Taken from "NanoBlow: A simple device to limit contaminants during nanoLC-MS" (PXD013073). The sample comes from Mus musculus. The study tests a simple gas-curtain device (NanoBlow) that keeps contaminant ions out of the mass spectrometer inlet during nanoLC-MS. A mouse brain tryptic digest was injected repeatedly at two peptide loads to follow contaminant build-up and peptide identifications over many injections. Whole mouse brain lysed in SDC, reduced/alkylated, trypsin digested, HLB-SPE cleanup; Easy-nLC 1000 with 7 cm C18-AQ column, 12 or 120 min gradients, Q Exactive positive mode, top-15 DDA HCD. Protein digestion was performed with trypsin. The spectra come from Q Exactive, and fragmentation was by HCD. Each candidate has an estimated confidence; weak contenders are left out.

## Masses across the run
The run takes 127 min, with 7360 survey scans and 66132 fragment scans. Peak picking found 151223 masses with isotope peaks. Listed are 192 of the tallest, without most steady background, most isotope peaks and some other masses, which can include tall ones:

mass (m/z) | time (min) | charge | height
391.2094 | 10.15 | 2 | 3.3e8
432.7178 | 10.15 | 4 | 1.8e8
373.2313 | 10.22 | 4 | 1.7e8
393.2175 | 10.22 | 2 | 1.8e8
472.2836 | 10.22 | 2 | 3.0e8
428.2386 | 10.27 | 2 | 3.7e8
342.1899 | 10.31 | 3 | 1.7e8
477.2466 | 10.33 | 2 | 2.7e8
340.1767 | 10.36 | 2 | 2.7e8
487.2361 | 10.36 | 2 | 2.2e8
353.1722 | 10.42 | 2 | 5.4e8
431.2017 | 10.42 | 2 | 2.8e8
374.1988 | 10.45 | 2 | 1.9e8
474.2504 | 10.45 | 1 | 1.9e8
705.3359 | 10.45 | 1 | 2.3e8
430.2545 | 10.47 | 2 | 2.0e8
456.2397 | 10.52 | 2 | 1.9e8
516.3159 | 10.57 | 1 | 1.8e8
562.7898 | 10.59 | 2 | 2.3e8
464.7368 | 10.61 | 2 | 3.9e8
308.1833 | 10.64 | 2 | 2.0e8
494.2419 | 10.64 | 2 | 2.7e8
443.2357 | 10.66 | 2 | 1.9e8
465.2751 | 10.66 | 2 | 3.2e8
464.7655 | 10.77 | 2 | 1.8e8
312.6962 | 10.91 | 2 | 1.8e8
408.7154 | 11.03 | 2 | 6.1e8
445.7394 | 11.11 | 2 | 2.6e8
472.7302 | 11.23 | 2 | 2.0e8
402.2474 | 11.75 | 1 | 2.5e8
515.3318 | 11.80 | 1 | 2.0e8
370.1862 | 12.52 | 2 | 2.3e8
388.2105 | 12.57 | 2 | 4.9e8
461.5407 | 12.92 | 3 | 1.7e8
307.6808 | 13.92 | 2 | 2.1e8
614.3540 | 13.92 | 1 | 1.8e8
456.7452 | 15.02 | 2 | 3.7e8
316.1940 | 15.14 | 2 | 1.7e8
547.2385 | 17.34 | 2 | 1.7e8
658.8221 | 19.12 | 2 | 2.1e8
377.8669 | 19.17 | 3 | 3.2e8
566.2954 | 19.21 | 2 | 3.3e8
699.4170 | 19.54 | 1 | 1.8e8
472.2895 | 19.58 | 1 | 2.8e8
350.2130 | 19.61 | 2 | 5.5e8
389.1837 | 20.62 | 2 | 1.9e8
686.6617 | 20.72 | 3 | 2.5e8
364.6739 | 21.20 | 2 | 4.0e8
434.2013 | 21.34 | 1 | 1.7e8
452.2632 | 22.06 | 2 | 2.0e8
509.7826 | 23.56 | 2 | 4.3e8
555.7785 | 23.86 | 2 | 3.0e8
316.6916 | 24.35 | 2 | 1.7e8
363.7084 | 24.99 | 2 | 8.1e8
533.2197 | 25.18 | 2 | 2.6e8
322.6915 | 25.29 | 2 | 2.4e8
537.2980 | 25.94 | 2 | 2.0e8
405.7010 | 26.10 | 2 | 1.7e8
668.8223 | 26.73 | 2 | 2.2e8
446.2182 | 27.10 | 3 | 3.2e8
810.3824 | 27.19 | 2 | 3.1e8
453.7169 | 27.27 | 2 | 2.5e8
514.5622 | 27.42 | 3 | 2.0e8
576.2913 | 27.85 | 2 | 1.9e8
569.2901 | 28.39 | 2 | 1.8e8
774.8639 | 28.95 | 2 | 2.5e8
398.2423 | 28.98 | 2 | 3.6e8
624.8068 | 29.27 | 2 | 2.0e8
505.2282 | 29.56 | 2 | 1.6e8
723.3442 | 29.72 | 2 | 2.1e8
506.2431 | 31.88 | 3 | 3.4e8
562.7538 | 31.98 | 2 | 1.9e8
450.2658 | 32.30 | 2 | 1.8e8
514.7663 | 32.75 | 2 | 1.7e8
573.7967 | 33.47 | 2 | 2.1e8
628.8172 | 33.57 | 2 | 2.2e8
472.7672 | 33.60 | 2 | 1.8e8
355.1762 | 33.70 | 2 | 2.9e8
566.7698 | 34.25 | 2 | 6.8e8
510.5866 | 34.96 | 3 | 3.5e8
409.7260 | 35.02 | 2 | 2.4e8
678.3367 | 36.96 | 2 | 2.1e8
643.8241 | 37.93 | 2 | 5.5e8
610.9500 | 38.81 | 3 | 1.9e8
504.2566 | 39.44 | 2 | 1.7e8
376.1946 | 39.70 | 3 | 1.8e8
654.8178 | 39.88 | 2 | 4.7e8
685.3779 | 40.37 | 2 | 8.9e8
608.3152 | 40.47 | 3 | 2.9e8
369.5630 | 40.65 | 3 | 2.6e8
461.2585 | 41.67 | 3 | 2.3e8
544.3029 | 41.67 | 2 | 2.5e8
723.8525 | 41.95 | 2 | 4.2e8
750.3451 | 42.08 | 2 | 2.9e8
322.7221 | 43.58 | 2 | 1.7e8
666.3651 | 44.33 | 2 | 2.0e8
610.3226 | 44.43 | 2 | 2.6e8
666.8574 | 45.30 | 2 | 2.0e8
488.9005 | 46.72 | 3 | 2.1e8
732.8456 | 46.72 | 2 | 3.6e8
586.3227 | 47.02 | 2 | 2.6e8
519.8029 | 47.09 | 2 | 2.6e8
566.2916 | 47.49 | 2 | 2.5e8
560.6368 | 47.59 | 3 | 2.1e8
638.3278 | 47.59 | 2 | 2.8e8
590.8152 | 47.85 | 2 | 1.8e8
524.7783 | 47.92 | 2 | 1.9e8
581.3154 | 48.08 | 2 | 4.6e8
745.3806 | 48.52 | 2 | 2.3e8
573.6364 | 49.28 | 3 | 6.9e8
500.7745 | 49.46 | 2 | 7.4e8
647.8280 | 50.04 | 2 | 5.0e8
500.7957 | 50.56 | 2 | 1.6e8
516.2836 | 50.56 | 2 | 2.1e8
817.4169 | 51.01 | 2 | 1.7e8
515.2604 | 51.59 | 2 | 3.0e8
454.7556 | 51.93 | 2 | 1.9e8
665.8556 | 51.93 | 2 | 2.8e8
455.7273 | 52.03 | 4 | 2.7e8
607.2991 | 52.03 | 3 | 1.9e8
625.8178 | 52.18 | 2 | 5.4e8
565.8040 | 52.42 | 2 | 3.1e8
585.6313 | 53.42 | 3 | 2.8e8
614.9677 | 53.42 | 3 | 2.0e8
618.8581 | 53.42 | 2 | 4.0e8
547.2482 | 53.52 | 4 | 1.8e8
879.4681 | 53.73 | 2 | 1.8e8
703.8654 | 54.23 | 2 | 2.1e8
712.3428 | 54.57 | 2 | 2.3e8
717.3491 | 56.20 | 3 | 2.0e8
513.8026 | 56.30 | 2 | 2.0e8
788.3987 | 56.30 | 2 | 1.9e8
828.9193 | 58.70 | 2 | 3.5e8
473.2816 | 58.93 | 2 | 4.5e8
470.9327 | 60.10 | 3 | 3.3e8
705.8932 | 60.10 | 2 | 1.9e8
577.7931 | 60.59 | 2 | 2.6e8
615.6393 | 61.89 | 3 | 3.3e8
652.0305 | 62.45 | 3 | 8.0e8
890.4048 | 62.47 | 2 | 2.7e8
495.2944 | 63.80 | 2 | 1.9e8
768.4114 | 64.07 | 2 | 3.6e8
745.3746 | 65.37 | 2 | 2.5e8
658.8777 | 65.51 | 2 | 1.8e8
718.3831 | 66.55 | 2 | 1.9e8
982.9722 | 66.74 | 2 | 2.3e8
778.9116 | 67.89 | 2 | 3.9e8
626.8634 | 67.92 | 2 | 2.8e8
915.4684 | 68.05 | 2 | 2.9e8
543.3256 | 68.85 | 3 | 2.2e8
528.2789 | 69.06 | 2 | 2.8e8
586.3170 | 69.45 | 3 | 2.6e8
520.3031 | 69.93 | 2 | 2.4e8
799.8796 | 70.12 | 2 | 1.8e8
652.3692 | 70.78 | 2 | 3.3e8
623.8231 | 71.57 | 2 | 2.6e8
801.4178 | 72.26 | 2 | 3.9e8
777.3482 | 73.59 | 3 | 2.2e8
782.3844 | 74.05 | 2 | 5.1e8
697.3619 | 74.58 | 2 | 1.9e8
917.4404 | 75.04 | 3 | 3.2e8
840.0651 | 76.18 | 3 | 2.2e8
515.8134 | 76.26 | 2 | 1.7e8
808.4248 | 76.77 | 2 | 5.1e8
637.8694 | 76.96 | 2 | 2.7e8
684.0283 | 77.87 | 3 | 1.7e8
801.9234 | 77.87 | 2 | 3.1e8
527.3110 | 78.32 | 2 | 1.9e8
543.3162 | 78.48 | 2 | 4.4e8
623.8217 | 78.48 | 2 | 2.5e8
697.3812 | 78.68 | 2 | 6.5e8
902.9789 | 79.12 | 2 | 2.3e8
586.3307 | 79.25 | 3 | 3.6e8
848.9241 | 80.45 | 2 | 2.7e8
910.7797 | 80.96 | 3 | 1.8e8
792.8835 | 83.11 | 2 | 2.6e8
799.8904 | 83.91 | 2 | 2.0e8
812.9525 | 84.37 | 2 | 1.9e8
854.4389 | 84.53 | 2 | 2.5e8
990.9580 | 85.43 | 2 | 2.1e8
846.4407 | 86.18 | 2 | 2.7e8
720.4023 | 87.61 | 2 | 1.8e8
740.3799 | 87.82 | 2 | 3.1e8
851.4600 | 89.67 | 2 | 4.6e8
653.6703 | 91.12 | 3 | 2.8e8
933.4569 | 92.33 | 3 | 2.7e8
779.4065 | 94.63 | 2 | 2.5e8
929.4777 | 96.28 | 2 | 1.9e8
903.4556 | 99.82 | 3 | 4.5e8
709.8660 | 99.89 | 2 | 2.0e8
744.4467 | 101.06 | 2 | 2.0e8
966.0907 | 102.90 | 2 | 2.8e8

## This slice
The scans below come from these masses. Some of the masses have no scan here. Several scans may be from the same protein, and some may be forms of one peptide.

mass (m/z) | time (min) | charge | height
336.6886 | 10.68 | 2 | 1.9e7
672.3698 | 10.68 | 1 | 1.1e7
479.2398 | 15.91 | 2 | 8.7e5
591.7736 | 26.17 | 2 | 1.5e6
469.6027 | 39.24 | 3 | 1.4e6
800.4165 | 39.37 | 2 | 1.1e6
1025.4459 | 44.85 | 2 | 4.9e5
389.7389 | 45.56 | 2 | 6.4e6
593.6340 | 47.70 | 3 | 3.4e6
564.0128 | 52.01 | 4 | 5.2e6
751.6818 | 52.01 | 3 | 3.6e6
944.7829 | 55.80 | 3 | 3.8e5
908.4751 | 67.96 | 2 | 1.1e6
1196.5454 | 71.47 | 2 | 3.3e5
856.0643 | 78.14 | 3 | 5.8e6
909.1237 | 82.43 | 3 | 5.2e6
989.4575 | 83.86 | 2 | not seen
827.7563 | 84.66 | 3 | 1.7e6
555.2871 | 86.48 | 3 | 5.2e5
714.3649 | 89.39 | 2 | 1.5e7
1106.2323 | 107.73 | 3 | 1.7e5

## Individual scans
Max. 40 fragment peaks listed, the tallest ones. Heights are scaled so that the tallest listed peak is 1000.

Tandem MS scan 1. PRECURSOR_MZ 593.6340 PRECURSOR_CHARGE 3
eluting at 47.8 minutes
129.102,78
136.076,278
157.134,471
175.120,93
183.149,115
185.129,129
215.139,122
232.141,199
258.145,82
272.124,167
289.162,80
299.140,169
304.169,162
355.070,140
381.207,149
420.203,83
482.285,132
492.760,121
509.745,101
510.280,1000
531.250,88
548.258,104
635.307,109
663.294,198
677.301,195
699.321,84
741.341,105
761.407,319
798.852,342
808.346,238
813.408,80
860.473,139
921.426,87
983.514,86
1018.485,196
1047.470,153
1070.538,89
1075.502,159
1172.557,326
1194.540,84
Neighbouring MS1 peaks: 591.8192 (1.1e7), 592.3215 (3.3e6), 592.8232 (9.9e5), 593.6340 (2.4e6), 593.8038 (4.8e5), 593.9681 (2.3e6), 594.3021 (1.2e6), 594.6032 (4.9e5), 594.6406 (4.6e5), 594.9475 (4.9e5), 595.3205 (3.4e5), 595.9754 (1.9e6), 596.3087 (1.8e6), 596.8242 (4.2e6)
Interpretation: AVSSC[Carbamidomethyl]QEKKGPQGFQK
Reliability: possible, 40%
Close rivals: something else [possible, 60%]
Explained peaks: [(129.102, "y1-H2O"), (258.145, "b3"), (304.169, "y5++"), (381.207, "y7++"), (509.745, "b9++"), (761.407, "y7"), (1018.485, "b9"), (1075.502, "b10"), (1172.557, "b11")]

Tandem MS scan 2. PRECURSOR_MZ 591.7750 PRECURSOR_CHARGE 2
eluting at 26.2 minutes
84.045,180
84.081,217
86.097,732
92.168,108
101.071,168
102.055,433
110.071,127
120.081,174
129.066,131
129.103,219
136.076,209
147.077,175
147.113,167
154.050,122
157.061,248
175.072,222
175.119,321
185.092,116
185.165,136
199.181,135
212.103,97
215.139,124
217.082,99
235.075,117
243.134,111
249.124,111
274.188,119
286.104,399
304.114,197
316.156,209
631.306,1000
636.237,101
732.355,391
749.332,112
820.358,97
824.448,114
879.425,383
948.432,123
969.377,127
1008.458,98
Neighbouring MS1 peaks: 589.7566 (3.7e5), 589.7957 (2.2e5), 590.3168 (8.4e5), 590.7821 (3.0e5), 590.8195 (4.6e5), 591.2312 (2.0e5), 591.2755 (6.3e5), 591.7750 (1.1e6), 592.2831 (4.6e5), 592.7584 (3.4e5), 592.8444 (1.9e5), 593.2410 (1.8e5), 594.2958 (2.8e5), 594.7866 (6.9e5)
Interpretation: SSEFTPETER
Reliability: confident, 99%
Explained peaks: [(84.045, "imm. E-H2O"), (102.055, "imm. E"), (120.081, "imm. F"), (147.077, "a2"), (157.061, "b2-H2O"), (175.072, "b2"), (175.119, "y1"), (217.082, "internal-SE"), (249.124, "internal-FT"), (286.104, "b3-H2O"), (304.114, "b3"), (316.156, "y5++"), (631.306, "y5"), (732.355, "y6"), (879.425, "y7"), (1008.458, "y8")]

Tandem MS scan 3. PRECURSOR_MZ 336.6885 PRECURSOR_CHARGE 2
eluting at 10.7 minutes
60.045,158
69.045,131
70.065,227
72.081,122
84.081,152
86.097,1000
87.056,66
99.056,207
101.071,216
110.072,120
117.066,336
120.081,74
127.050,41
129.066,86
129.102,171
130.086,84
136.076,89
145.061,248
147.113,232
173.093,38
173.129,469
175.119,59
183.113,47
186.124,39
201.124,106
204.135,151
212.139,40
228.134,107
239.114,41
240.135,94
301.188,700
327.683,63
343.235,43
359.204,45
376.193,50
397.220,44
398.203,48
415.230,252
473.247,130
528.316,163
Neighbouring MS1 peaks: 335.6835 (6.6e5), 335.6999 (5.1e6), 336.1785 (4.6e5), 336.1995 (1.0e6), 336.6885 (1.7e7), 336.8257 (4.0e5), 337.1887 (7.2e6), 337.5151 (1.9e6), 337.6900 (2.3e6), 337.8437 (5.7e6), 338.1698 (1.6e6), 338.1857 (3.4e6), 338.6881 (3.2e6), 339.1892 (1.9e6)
Interpretation: GSLNPGK
Reliability: confident, 99%
Explained peaks: [(60.045, "imm. S"), (70.065, "imm. P"), (84.081, "imm. K-NH3"), (86.097, "imm. L/I"), (87.056, "imm. N"), (117.066, "a2"), (127.050, "b2-H2O"), (129.102, "y1-H2O"), (130.086, "y1-NH3"), (145.061, "b2"), (147.113, "y1"), (173.129, "internal-SL-CO"), (183.113, "internal-SL-H2O"), (186.124, "y2-H2O"), (201.124, "internal-SL"), (204.135, "y2"), (228.134, "internal-LN"), (240.135, "b3-H2O"), (301.188, "y3"), (327.683, "precursor-H2O++"), (397.220, "y4-H2O"), (398.203, "y4-NH3"), (415.230, "y4"), (528.316, "y5")]

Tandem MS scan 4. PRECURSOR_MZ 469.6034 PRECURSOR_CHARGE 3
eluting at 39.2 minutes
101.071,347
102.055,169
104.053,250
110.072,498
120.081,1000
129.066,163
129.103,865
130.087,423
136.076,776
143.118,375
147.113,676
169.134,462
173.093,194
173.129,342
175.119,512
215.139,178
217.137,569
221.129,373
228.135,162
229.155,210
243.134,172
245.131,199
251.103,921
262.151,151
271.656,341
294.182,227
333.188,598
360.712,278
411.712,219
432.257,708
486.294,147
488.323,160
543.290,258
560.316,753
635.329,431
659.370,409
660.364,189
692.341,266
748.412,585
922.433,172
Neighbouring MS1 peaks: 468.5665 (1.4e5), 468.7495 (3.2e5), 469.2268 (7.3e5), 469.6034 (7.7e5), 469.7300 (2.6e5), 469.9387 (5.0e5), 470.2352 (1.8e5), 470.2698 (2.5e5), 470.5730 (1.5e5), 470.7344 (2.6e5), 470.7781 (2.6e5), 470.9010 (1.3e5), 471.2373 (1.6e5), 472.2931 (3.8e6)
Interpretation: AAAHVQGLVQVASR
Reliability: confident, 99%
Explained peaks: [(101.071, "imm. Q"), (110.072, "imm. H"), (175.119, "y1"), (262.151, "y2"), (271.656, "y5-H2O++"), (333.188, "y3"), (432.257, "y4"), (543.290, "y5-NH3"), (560.316, "y5"), (635.329, "b7"), (659.370, "y13-H2O++"), (748.412, "b8")]

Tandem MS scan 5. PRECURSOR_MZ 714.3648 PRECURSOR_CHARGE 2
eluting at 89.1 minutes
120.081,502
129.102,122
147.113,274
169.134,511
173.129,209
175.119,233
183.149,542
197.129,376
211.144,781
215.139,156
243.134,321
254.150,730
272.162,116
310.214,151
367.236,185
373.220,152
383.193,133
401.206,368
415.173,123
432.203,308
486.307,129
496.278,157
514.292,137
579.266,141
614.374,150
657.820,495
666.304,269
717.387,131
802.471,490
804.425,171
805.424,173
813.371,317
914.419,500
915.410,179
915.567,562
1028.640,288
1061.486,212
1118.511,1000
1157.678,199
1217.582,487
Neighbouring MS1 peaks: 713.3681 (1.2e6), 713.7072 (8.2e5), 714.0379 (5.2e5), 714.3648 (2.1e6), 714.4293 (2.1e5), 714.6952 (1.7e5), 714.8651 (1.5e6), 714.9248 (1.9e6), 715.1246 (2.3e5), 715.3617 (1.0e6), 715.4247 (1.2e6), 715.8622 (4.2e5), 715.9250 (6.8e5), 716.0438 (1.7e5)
Interpretation: LPVGFTFSFPC[Carbamidomethyl]R
Reliability: confident, 99%
Explained peaks: [(120.081, "imm. F"), (169.134, "internal-PV-CO"), (175.119, "y1"), (183.149, "a2"), (197.129, "internal-PV"), (211.144, "b2"), (254.150, "internal-PVG"), (310.214, "b3"), (367.236, "b4"), (415.173, "y3-NH3"), (432.203, "y3"), (579.266, "y4"), (657.820, "y11++"), (666.304, "y5"), (813.371, "y6"), (914.419, "y7"), (1061.486, "y8"), (1118.511, "y9"), (1217.582, "y10")]
Another precursor seems to contribute: GTIEILSDVQLIK [z=2] - y1 147.113, b3 272.162, b4 401.206, b5 514.292, y7 802.471, y9 1028.640, y10 1157.678

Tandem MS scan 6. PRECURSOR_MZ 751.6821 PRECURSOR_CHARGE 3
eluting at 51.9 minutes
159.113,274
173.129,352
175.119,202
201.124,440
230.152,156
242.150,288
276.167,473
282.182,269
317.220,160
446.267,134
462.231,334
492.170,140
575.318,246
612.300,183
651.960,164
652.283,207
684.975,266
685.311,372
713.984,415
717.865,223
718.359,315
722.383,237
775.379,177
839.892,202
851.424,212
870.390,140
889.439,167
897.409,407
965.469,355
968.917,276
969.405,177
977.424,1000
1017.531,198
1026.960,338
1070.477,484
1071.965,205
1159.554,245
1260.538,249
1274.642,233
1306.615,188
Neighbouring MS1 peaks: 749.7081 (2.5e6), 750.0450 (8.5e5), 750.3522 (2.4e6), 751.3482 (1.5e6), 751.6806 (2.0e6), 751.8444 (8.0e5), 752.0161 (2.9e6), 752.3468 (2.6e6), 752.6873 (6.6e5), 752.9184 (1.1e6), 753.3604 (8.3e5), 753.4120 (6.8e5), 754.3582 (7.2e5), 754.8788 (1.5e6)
Interpretation: ISVC[Carbamidomethyl]DEDKFGHNEFIGETR
Reliability: confident, 99%
Explained peaks: [(173.129, "a2"), (175.119, "y1"), (201.124, "b2"), (276.167, "y2"), (282.182, "b3-H2O"), (462.231, "y4"), (575.318, "y5"), (684.975, "y17+++"), (685.311, "y17+++ 13C"), (713.984, "y18+++"), (717.865, "y12++"), (718.359, "y12++ 13C"), (722.383, "y6"), (775.379, "y13++"), (839.892, "y14++"), (851.424, "y7"), (897.409, "y15++"), (965.469, "y8"), (968.917, "y16-NH3++"), (977.424, "y16++"), (1026.960, "y17++"), (1070.477, "y18++"), (1159.554, "y10"), (1306.615, "y11")]

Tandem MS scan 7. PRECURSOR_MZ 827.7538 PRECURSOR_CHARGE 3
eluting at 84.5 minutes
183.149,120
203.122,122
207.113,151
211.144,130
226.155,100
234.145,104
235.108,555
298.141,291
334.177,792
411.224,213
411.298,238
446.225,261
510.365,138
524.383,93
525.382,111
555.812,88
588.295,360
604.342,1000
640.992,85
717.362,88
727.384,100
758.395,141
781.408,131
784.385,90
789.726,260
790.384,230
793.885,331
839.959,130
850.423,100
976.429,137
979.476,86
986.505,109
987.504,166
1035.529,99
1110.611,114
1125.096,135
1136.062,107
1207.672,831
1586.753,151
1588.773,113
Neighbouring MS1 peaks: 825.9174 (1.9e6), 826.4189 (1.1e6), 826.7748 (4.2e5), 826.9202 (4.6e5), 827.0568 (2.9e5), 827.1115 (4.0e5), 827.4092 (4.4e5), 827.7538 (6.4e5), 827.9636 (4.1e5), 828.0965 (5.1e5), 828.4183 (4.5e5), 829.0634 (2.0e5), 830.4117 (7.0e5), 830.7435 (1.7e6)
Interpretation: LPAELQELPGLTHQYWSAPSDK with an M+1 precursor
Reliability: probable, 85%
Close rivals: LPAELQ[Deamidated]ELPGLTHQYWSAPSDK [unlikely, 5%]
Explained peaks (best match): [(183.149, "a2"), (211.144, "b2"), (298.141, "internal-PAE"), (411.224, "b4"), (446.225, "y4"), (781.408, "b7"), (789.726, "y21+++"), (790.384, "y7"), (793.885, "y14++"), (850.423, "y15++"), (1035.529, "y18++"), (1586.753, "y14")]

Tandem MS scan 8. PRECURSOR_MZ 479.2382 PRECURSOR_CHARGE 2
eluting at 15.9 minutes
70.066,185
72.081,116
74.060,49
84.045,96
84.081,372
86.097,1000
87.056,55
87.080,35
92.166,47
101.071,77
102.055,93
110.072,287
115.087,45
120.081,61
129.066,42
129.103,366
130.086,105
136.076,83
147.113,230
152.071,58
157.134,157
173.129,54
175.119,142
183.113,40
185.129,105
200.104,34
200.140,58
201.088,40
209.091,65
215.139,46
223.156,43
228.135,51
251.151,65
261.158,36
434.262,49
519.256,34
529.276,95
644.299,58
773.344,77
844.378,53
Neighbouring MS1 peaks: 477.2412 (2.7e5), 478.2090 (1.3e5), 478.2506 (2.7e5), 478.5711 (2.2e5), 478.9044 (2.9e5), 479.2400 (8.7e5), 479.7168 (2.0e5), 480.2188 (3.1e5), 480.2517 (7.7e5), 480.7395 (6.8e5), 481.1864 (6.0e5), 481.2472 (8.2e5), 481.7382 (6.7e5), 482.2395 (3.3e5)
Interpretation: LAEDGPAER
Reliability: confident, 99%
Explained peaks: [(70.066, "imm. P"), (84.045, "imm. E-H2O"), (86.097, "imm. L/I"), (102.055, "imm. E"), (157.134, "a2"), (175.119, "y1"), (185.129, "b2"), (529.276, "y5"), (644.299, "y6"), (773.344, "y7"), (844.378, "y8")]

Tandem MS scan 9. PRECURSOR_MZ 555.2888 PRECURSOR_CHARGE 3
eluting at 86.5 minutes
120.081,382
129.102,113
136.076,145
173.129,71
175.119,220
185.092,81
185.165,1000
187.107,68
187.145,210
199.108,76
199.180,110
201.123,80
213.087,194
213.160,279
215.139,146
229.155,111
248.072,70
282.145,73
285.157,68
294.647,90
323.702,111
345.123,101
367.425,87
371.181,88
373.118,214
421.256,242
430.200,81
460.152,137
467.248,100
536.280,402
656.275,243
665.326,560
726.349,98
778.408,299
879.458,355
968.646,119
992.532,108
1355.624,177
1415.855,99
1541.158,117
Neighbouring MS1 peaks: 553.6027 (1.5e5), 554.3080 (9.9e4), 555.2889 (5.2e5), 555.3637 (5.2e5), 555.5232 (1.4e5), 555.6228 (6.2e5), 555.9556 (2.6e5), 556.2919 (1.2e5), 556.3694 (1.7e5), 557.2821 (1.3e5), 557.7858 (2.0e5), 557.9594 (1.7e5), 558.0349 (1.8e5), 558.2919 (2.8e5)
Interpretation: VIPDC[Carbamidomethyl]SLTLEDFVR
Reliability: confident, 99%
Explained peaks: [(120.081, "imm. F"), (173.129, "internal-SL-CO"), (175.119, "y1"), (185.092, "internal-PD-CO"), (185.165, "a2"), (187.145, "internal-LT-CO"), (201.123, "internal-SL"), (213.087, "internal-PD"), (213.160, "b2"), (215.139, "internal-LT"), (248.072, "internal-C[Carbamidomethyl]S"), (373.118, "internal-PDC[Carbamidomethyl]"), (421.256, "y3"), (460.152, "internal-PDC[Carbamidomethyl]S"), (536.280, "y4"), (665.326, "y5"), (726.349, "y12++"), (778.408, "y6"), (879.458, "y7"), (992.532, "y8")]

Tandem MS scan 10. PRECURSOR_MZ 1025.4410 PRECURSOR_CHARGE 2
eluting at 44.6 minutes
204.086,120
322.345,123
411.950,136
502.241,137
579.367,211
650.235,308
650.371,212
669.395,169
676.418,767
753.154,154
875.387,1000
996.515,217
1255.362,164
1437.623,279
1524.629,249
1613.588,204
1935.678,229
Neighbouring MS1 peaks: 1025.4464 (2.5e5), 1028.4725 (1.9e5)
Interpretation: GDQPGASGDN[Deamidated]DDDEPPPLPR
Reliability: likely, 80%
Close rivals: something else [unlikely, 20%]
Explained peaks: [(579.367, "y5"), (676.418, "y6"), (875.387, "y17++"), (1437.623, "y13")]

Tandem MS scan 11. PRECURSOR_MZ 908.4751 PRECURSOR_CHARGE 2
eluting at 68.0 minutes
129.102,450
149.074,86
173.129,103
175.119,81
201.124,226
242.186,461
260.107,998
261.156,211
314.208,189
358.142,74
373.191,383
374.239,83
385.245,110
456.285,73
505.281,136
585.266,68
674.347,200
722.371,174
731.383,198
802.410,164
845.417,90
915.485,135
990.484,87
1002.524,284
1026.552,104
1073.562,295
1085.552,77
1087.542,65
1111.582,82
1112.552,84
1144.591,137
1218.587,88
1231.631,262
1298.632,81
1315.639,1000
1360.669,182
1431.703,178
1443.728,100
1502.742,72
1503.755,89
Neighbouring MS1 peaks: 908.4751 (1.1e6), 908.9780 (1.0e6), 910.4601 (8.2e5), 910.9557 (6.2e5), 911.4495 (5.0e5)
Interpretation: SLLAAESAASLQGAELER
Reliability: confident, 99%
Explained peaks: [(173.129, "a2"), (175.119, "y1"), (201.124, "b2"), (314.208, "b3"), (385.245, "b4"), (456.285, "b5"), (674.347, "y6"), (802.410, "y7"), (915.485, "y8"), (1002.524, "y9"), (1073.562, "y10"), (1144.591, "y11"), (1231.631, "y12"), (1360.669, "y13"), (1431.703, "y14"), (1502.742, "y15"), (1503.755, "y15 13C")]
Another precursor seems to contribute: MQLKPMEINPEMLNK [z=2] - b2 260.107, y2 261.156, b3 373.191, y3 374.239, y4 505.281, y7 845.417, b9 1085.552, y9 1087.542, y10 1218.587, y11 1315.639, y12 1443.728

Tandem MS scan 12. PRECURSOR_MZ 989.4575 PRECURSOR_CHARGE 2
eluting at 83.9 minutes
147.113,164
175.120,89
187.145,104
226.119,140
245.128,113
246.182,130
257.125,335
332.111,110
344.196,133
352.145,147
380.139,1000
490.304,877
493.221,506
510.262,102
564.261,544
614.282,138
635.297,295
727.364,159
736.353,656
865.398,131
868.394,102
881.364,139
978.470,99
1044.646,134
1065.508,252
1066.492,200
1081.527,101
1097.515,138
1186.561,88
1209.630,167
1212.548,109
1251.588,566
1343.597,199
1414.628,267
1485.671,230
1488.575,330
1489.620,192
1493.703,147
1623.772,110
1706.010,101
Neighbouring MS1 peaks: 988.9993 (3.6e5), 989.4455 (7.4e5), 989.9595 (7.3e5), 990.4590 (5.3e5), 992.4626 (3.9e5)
Interpretation: C[Pyro-carbamidomethyl]VHLAAMDANGYSDPFVK
Reliability: likely, 70%
Close rivals: something else [unlikely, 30%]
Explained peaks: [(147.113, "y1"), (245.128, "internal-PF"), (246.182, "y2"), (344.196, "internal-PFV"), (352.145, "a3"), (380.139, "b3"), (490.304, "y4"), (493.221, "b4"), (564.261, "b5"), (635.297, "b6"), (881.364, "b8"), (1097.515, "y10"), (1212.548, "y11"), (1343.597, "y12"), (1414.628, "y13"), (1485.671, "y14"), (1488.575, "b14")]

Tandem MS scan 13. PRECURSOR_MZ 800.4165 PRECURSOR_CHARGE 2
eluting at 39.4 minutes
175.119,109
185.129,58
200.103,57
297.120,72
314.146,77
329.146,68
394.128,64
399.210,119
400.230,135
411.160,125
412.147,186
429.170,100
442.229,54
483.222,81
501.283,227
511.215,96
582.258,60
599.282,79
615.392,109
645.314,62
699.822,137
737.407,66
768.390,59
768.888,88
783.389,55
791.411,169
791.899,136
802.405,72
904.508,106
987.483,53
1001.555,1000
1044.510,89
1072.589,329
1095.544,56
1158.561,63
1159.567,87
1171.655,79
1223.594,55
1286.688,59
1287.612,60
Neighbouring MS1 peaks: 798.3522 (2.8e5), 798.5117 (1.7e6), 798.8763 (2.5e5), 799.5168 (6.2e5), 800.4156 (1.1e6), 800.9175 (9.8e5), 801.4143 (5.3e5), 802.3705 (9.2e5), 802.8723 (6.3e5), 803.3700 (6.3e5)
Interpretation: QGQDVAPPPNPVPQR
Reliability: confident, 99%
Explained peaks: [(175.119, "y1"), (297.120, "b3-NH3"), (314.146, "b3"), (400.230, "y3"), (411.160, "b4-H2O"), (412.147, "b4-NH3"), (429.170, "b4"), (501.283, "y9++"), (511.215, "b5-NH3"), (582.258, "b6-NH3"), (599.282, "b6"), (791.411, "precursor-H2O++"), (791.899, "precursor-NH3++"), (904.508, "y8"), (1001.555, "y9"), (1072.589, "y10"), (1171.655, "y11"), (1286.688, "y12")]

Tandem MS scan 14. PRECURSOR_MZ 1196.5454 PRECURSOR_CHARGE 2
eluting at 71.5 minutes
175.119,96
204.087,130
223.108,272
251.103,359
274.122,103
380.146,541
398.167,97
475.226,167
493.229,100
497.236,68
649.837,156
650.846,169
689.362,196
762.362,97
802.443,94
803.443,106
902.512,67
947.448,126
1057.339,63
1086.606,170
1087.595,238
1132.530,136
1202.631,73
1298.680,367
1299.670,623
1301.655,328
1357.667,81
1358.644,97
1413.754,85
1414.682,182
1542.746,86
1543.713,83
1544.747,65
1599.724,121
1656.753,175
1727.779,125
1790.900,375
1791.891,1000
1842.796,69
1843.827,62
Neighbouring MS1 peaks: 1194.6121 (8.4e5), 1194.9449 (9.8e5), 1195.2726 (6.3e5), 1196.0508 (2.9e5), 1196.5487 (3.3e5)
Interpretation: LC[Carbamidomethyl]FQDAGGGAGGPAGGAGGAGGTWWR with an M+1 precursor
Reliability: probable, 90%
Explained peaks: [(175.119, "y1"), (274.122, "b2"), (762.362, "y6"), (947.448, "y9"), (1132.530, "y12"), (1414.682, "y16"), (1542.746, "y18"), (1599.724, "y19"), (1656.753, "y20"), (1727.779, "y21"), (1842.796, "y22")]

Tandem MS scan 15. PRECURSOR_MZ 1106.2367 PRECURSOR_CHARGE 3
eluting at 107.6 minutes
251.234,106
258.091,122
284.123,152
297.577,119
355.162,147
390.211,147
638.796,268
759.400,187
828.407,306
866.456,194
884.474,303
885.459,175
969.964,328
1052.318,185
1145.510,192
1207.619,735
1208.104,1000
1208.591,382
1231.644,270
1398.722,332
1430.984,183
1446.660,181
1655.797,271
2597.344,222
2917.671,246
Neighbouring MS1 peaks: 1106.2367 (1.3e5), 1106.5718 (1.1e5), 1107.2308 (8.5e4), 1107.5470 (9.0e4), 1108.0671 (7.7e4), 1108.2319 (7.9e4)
Interpretation: GGAGGLGIM[Oxidation]GLPPLPAPGEPC[Carbamidomethyl]PLAQEEVIETNR with an M+3 precursor
Reliability: unlikely, 35%
Close rivals: GGAGGLGIMGLPP[Oxidation]LPAPGEPC[Carbamidomethyl]PLAQEEVIETNR with an M+3 precursor [unlikely, 5%]; GGAGGLGIMGLP[Oxidation]PLPAPGEPC[Carbamidomethyl]PLAQEEVIETNR with an M+3 precursor [unlikely, 5%]; GGAGGLGIMGLPPLP[Oxidation]APGEPC[Carbamidomethyl]PLAQEEVIETNR with an M+3 precursor [unlikely, 5%]; something else [possible, 50%]
Explained peaks (best match): [(284.123, "internal-PGE"), (355.162, "internal-APGE"), (390.211, "y3"), (828.407, "y14++"), (969.964, "y17++"), (1207.619, "y22++"), (1398.722, "y12"), (1655.797, "y14")]

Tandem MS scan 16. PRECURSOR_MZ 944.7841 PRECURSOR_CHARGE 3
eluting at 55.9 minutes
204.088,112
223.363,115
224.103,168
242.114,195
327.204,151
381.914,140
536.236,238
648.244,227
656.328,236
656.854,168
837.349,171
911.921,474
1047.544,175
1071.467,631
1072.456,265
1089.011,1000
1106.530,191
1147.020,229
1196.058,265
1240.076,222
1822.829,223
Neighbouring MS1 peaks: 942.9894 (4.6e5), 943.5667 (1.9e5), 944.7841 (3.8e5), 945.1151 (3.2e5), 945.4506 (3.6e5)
Interpretation: GPSLSVDPEGAPSTAAGPGLPHGEGSTAC[Carbamidomethyl]R
Reliability: possible, 60%
Close rivals: something else [possible, 40%]
Explained peaks: [(224.103, "b3-H2O"), (242.114, "b3"), (536.236, "y10++"), (656.328, "b7"), (837.349, "y8"), (911.921, "y19++"), (1071.467, "y10"), (1089.011, "y23++"), (1196.058, "y25++")]

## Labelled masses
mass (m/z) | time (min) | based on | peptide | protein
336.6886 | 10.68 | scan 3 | GSLNPGK | Hk1 (or a close relative)
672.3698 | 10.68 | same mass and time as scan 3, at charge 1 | GSLNPGK | Hk1 (or a close relative)
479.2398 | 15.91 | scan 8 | LAEDGPAER | Magi1
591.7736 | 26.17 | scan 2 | SSEFTPETER | Ppm1h (or a close relative)
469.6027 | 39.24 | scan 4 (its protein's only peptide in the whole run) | AAAHVQGLVQVASR | Acbd6 (rests on one peptide)
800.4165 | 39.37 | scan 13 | QGQDVAPPPNPVPQR | a variant or close relative of Mapre3
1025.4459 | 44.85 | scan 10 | GDQPGASGDN[Deamidated]DDDEPPPLPR (uncertain) | Pgrmc1, if the peptide is right
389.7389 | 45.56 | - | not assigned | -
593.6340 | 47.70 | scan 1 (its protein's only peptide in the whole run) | AVSSC[Carbamidomethyl]QEKKGPQGFQK (only a guess) | Igf2r, if the peptide is right (rests on one peptide)
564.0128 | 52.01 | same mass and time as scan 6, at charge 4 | ISVC[Carbamidomethyl]DEDKFGHNEFIGETR | Rph3a
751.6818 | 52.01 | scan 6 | ISVC[Carbamidomethyl]DEDKFGHNEFIGETR | Rph3a
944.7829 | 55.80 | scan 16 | GPSLSVDPEGAPSTAAGPGLPHGEGSTAC[Carbamidomethyl]R (uncertain) | Cacna1b, if the peptide is right
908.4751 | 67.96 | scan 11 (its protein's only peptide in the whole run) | SLLAAESAASLQGAELER | Slc2a13 (rests on one peptide)
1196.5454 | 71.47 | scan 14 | LC[Carbamidomethyl]FQDAGGGAGGPAGGAGGAGGTWWR with an M+1 precursor | Kcnc3
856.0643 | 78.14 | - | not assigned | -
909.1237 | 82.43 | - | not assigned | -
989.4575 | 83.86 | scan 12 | C[Pyro-carbamidomethyl]VHLAAMDANGYSDPFVK (uncertain) | Rph3a, if the peptide is right
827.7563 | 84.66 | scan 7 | LPAELQELPGLTHQYWSAPSDK with an M+1 precursor | Apex1
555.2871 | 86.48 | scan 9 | VIPDC[Carbamidomethyl]SLTLEDFVR | Phf24
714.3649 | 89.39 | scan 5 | LPVGFTFSFPC[Carbamidomethyl]R | Hk1
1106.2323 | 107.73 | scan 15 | GGAGGLGIM[Oxidation]GLPPLPAPGEPC[Carbamidomethyl]PLAQEEVIETNR with an M+3 precursor (only a guess) | Kcnc3, if the peptide is right

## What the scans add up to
- Scans 3 and 5: 2 peptides of Hexokinase-1 (Hk1, P17710). These scans cover residues 204-215 and 340-346 of its 974 residues. 1 of the peptides could also come from a close relative.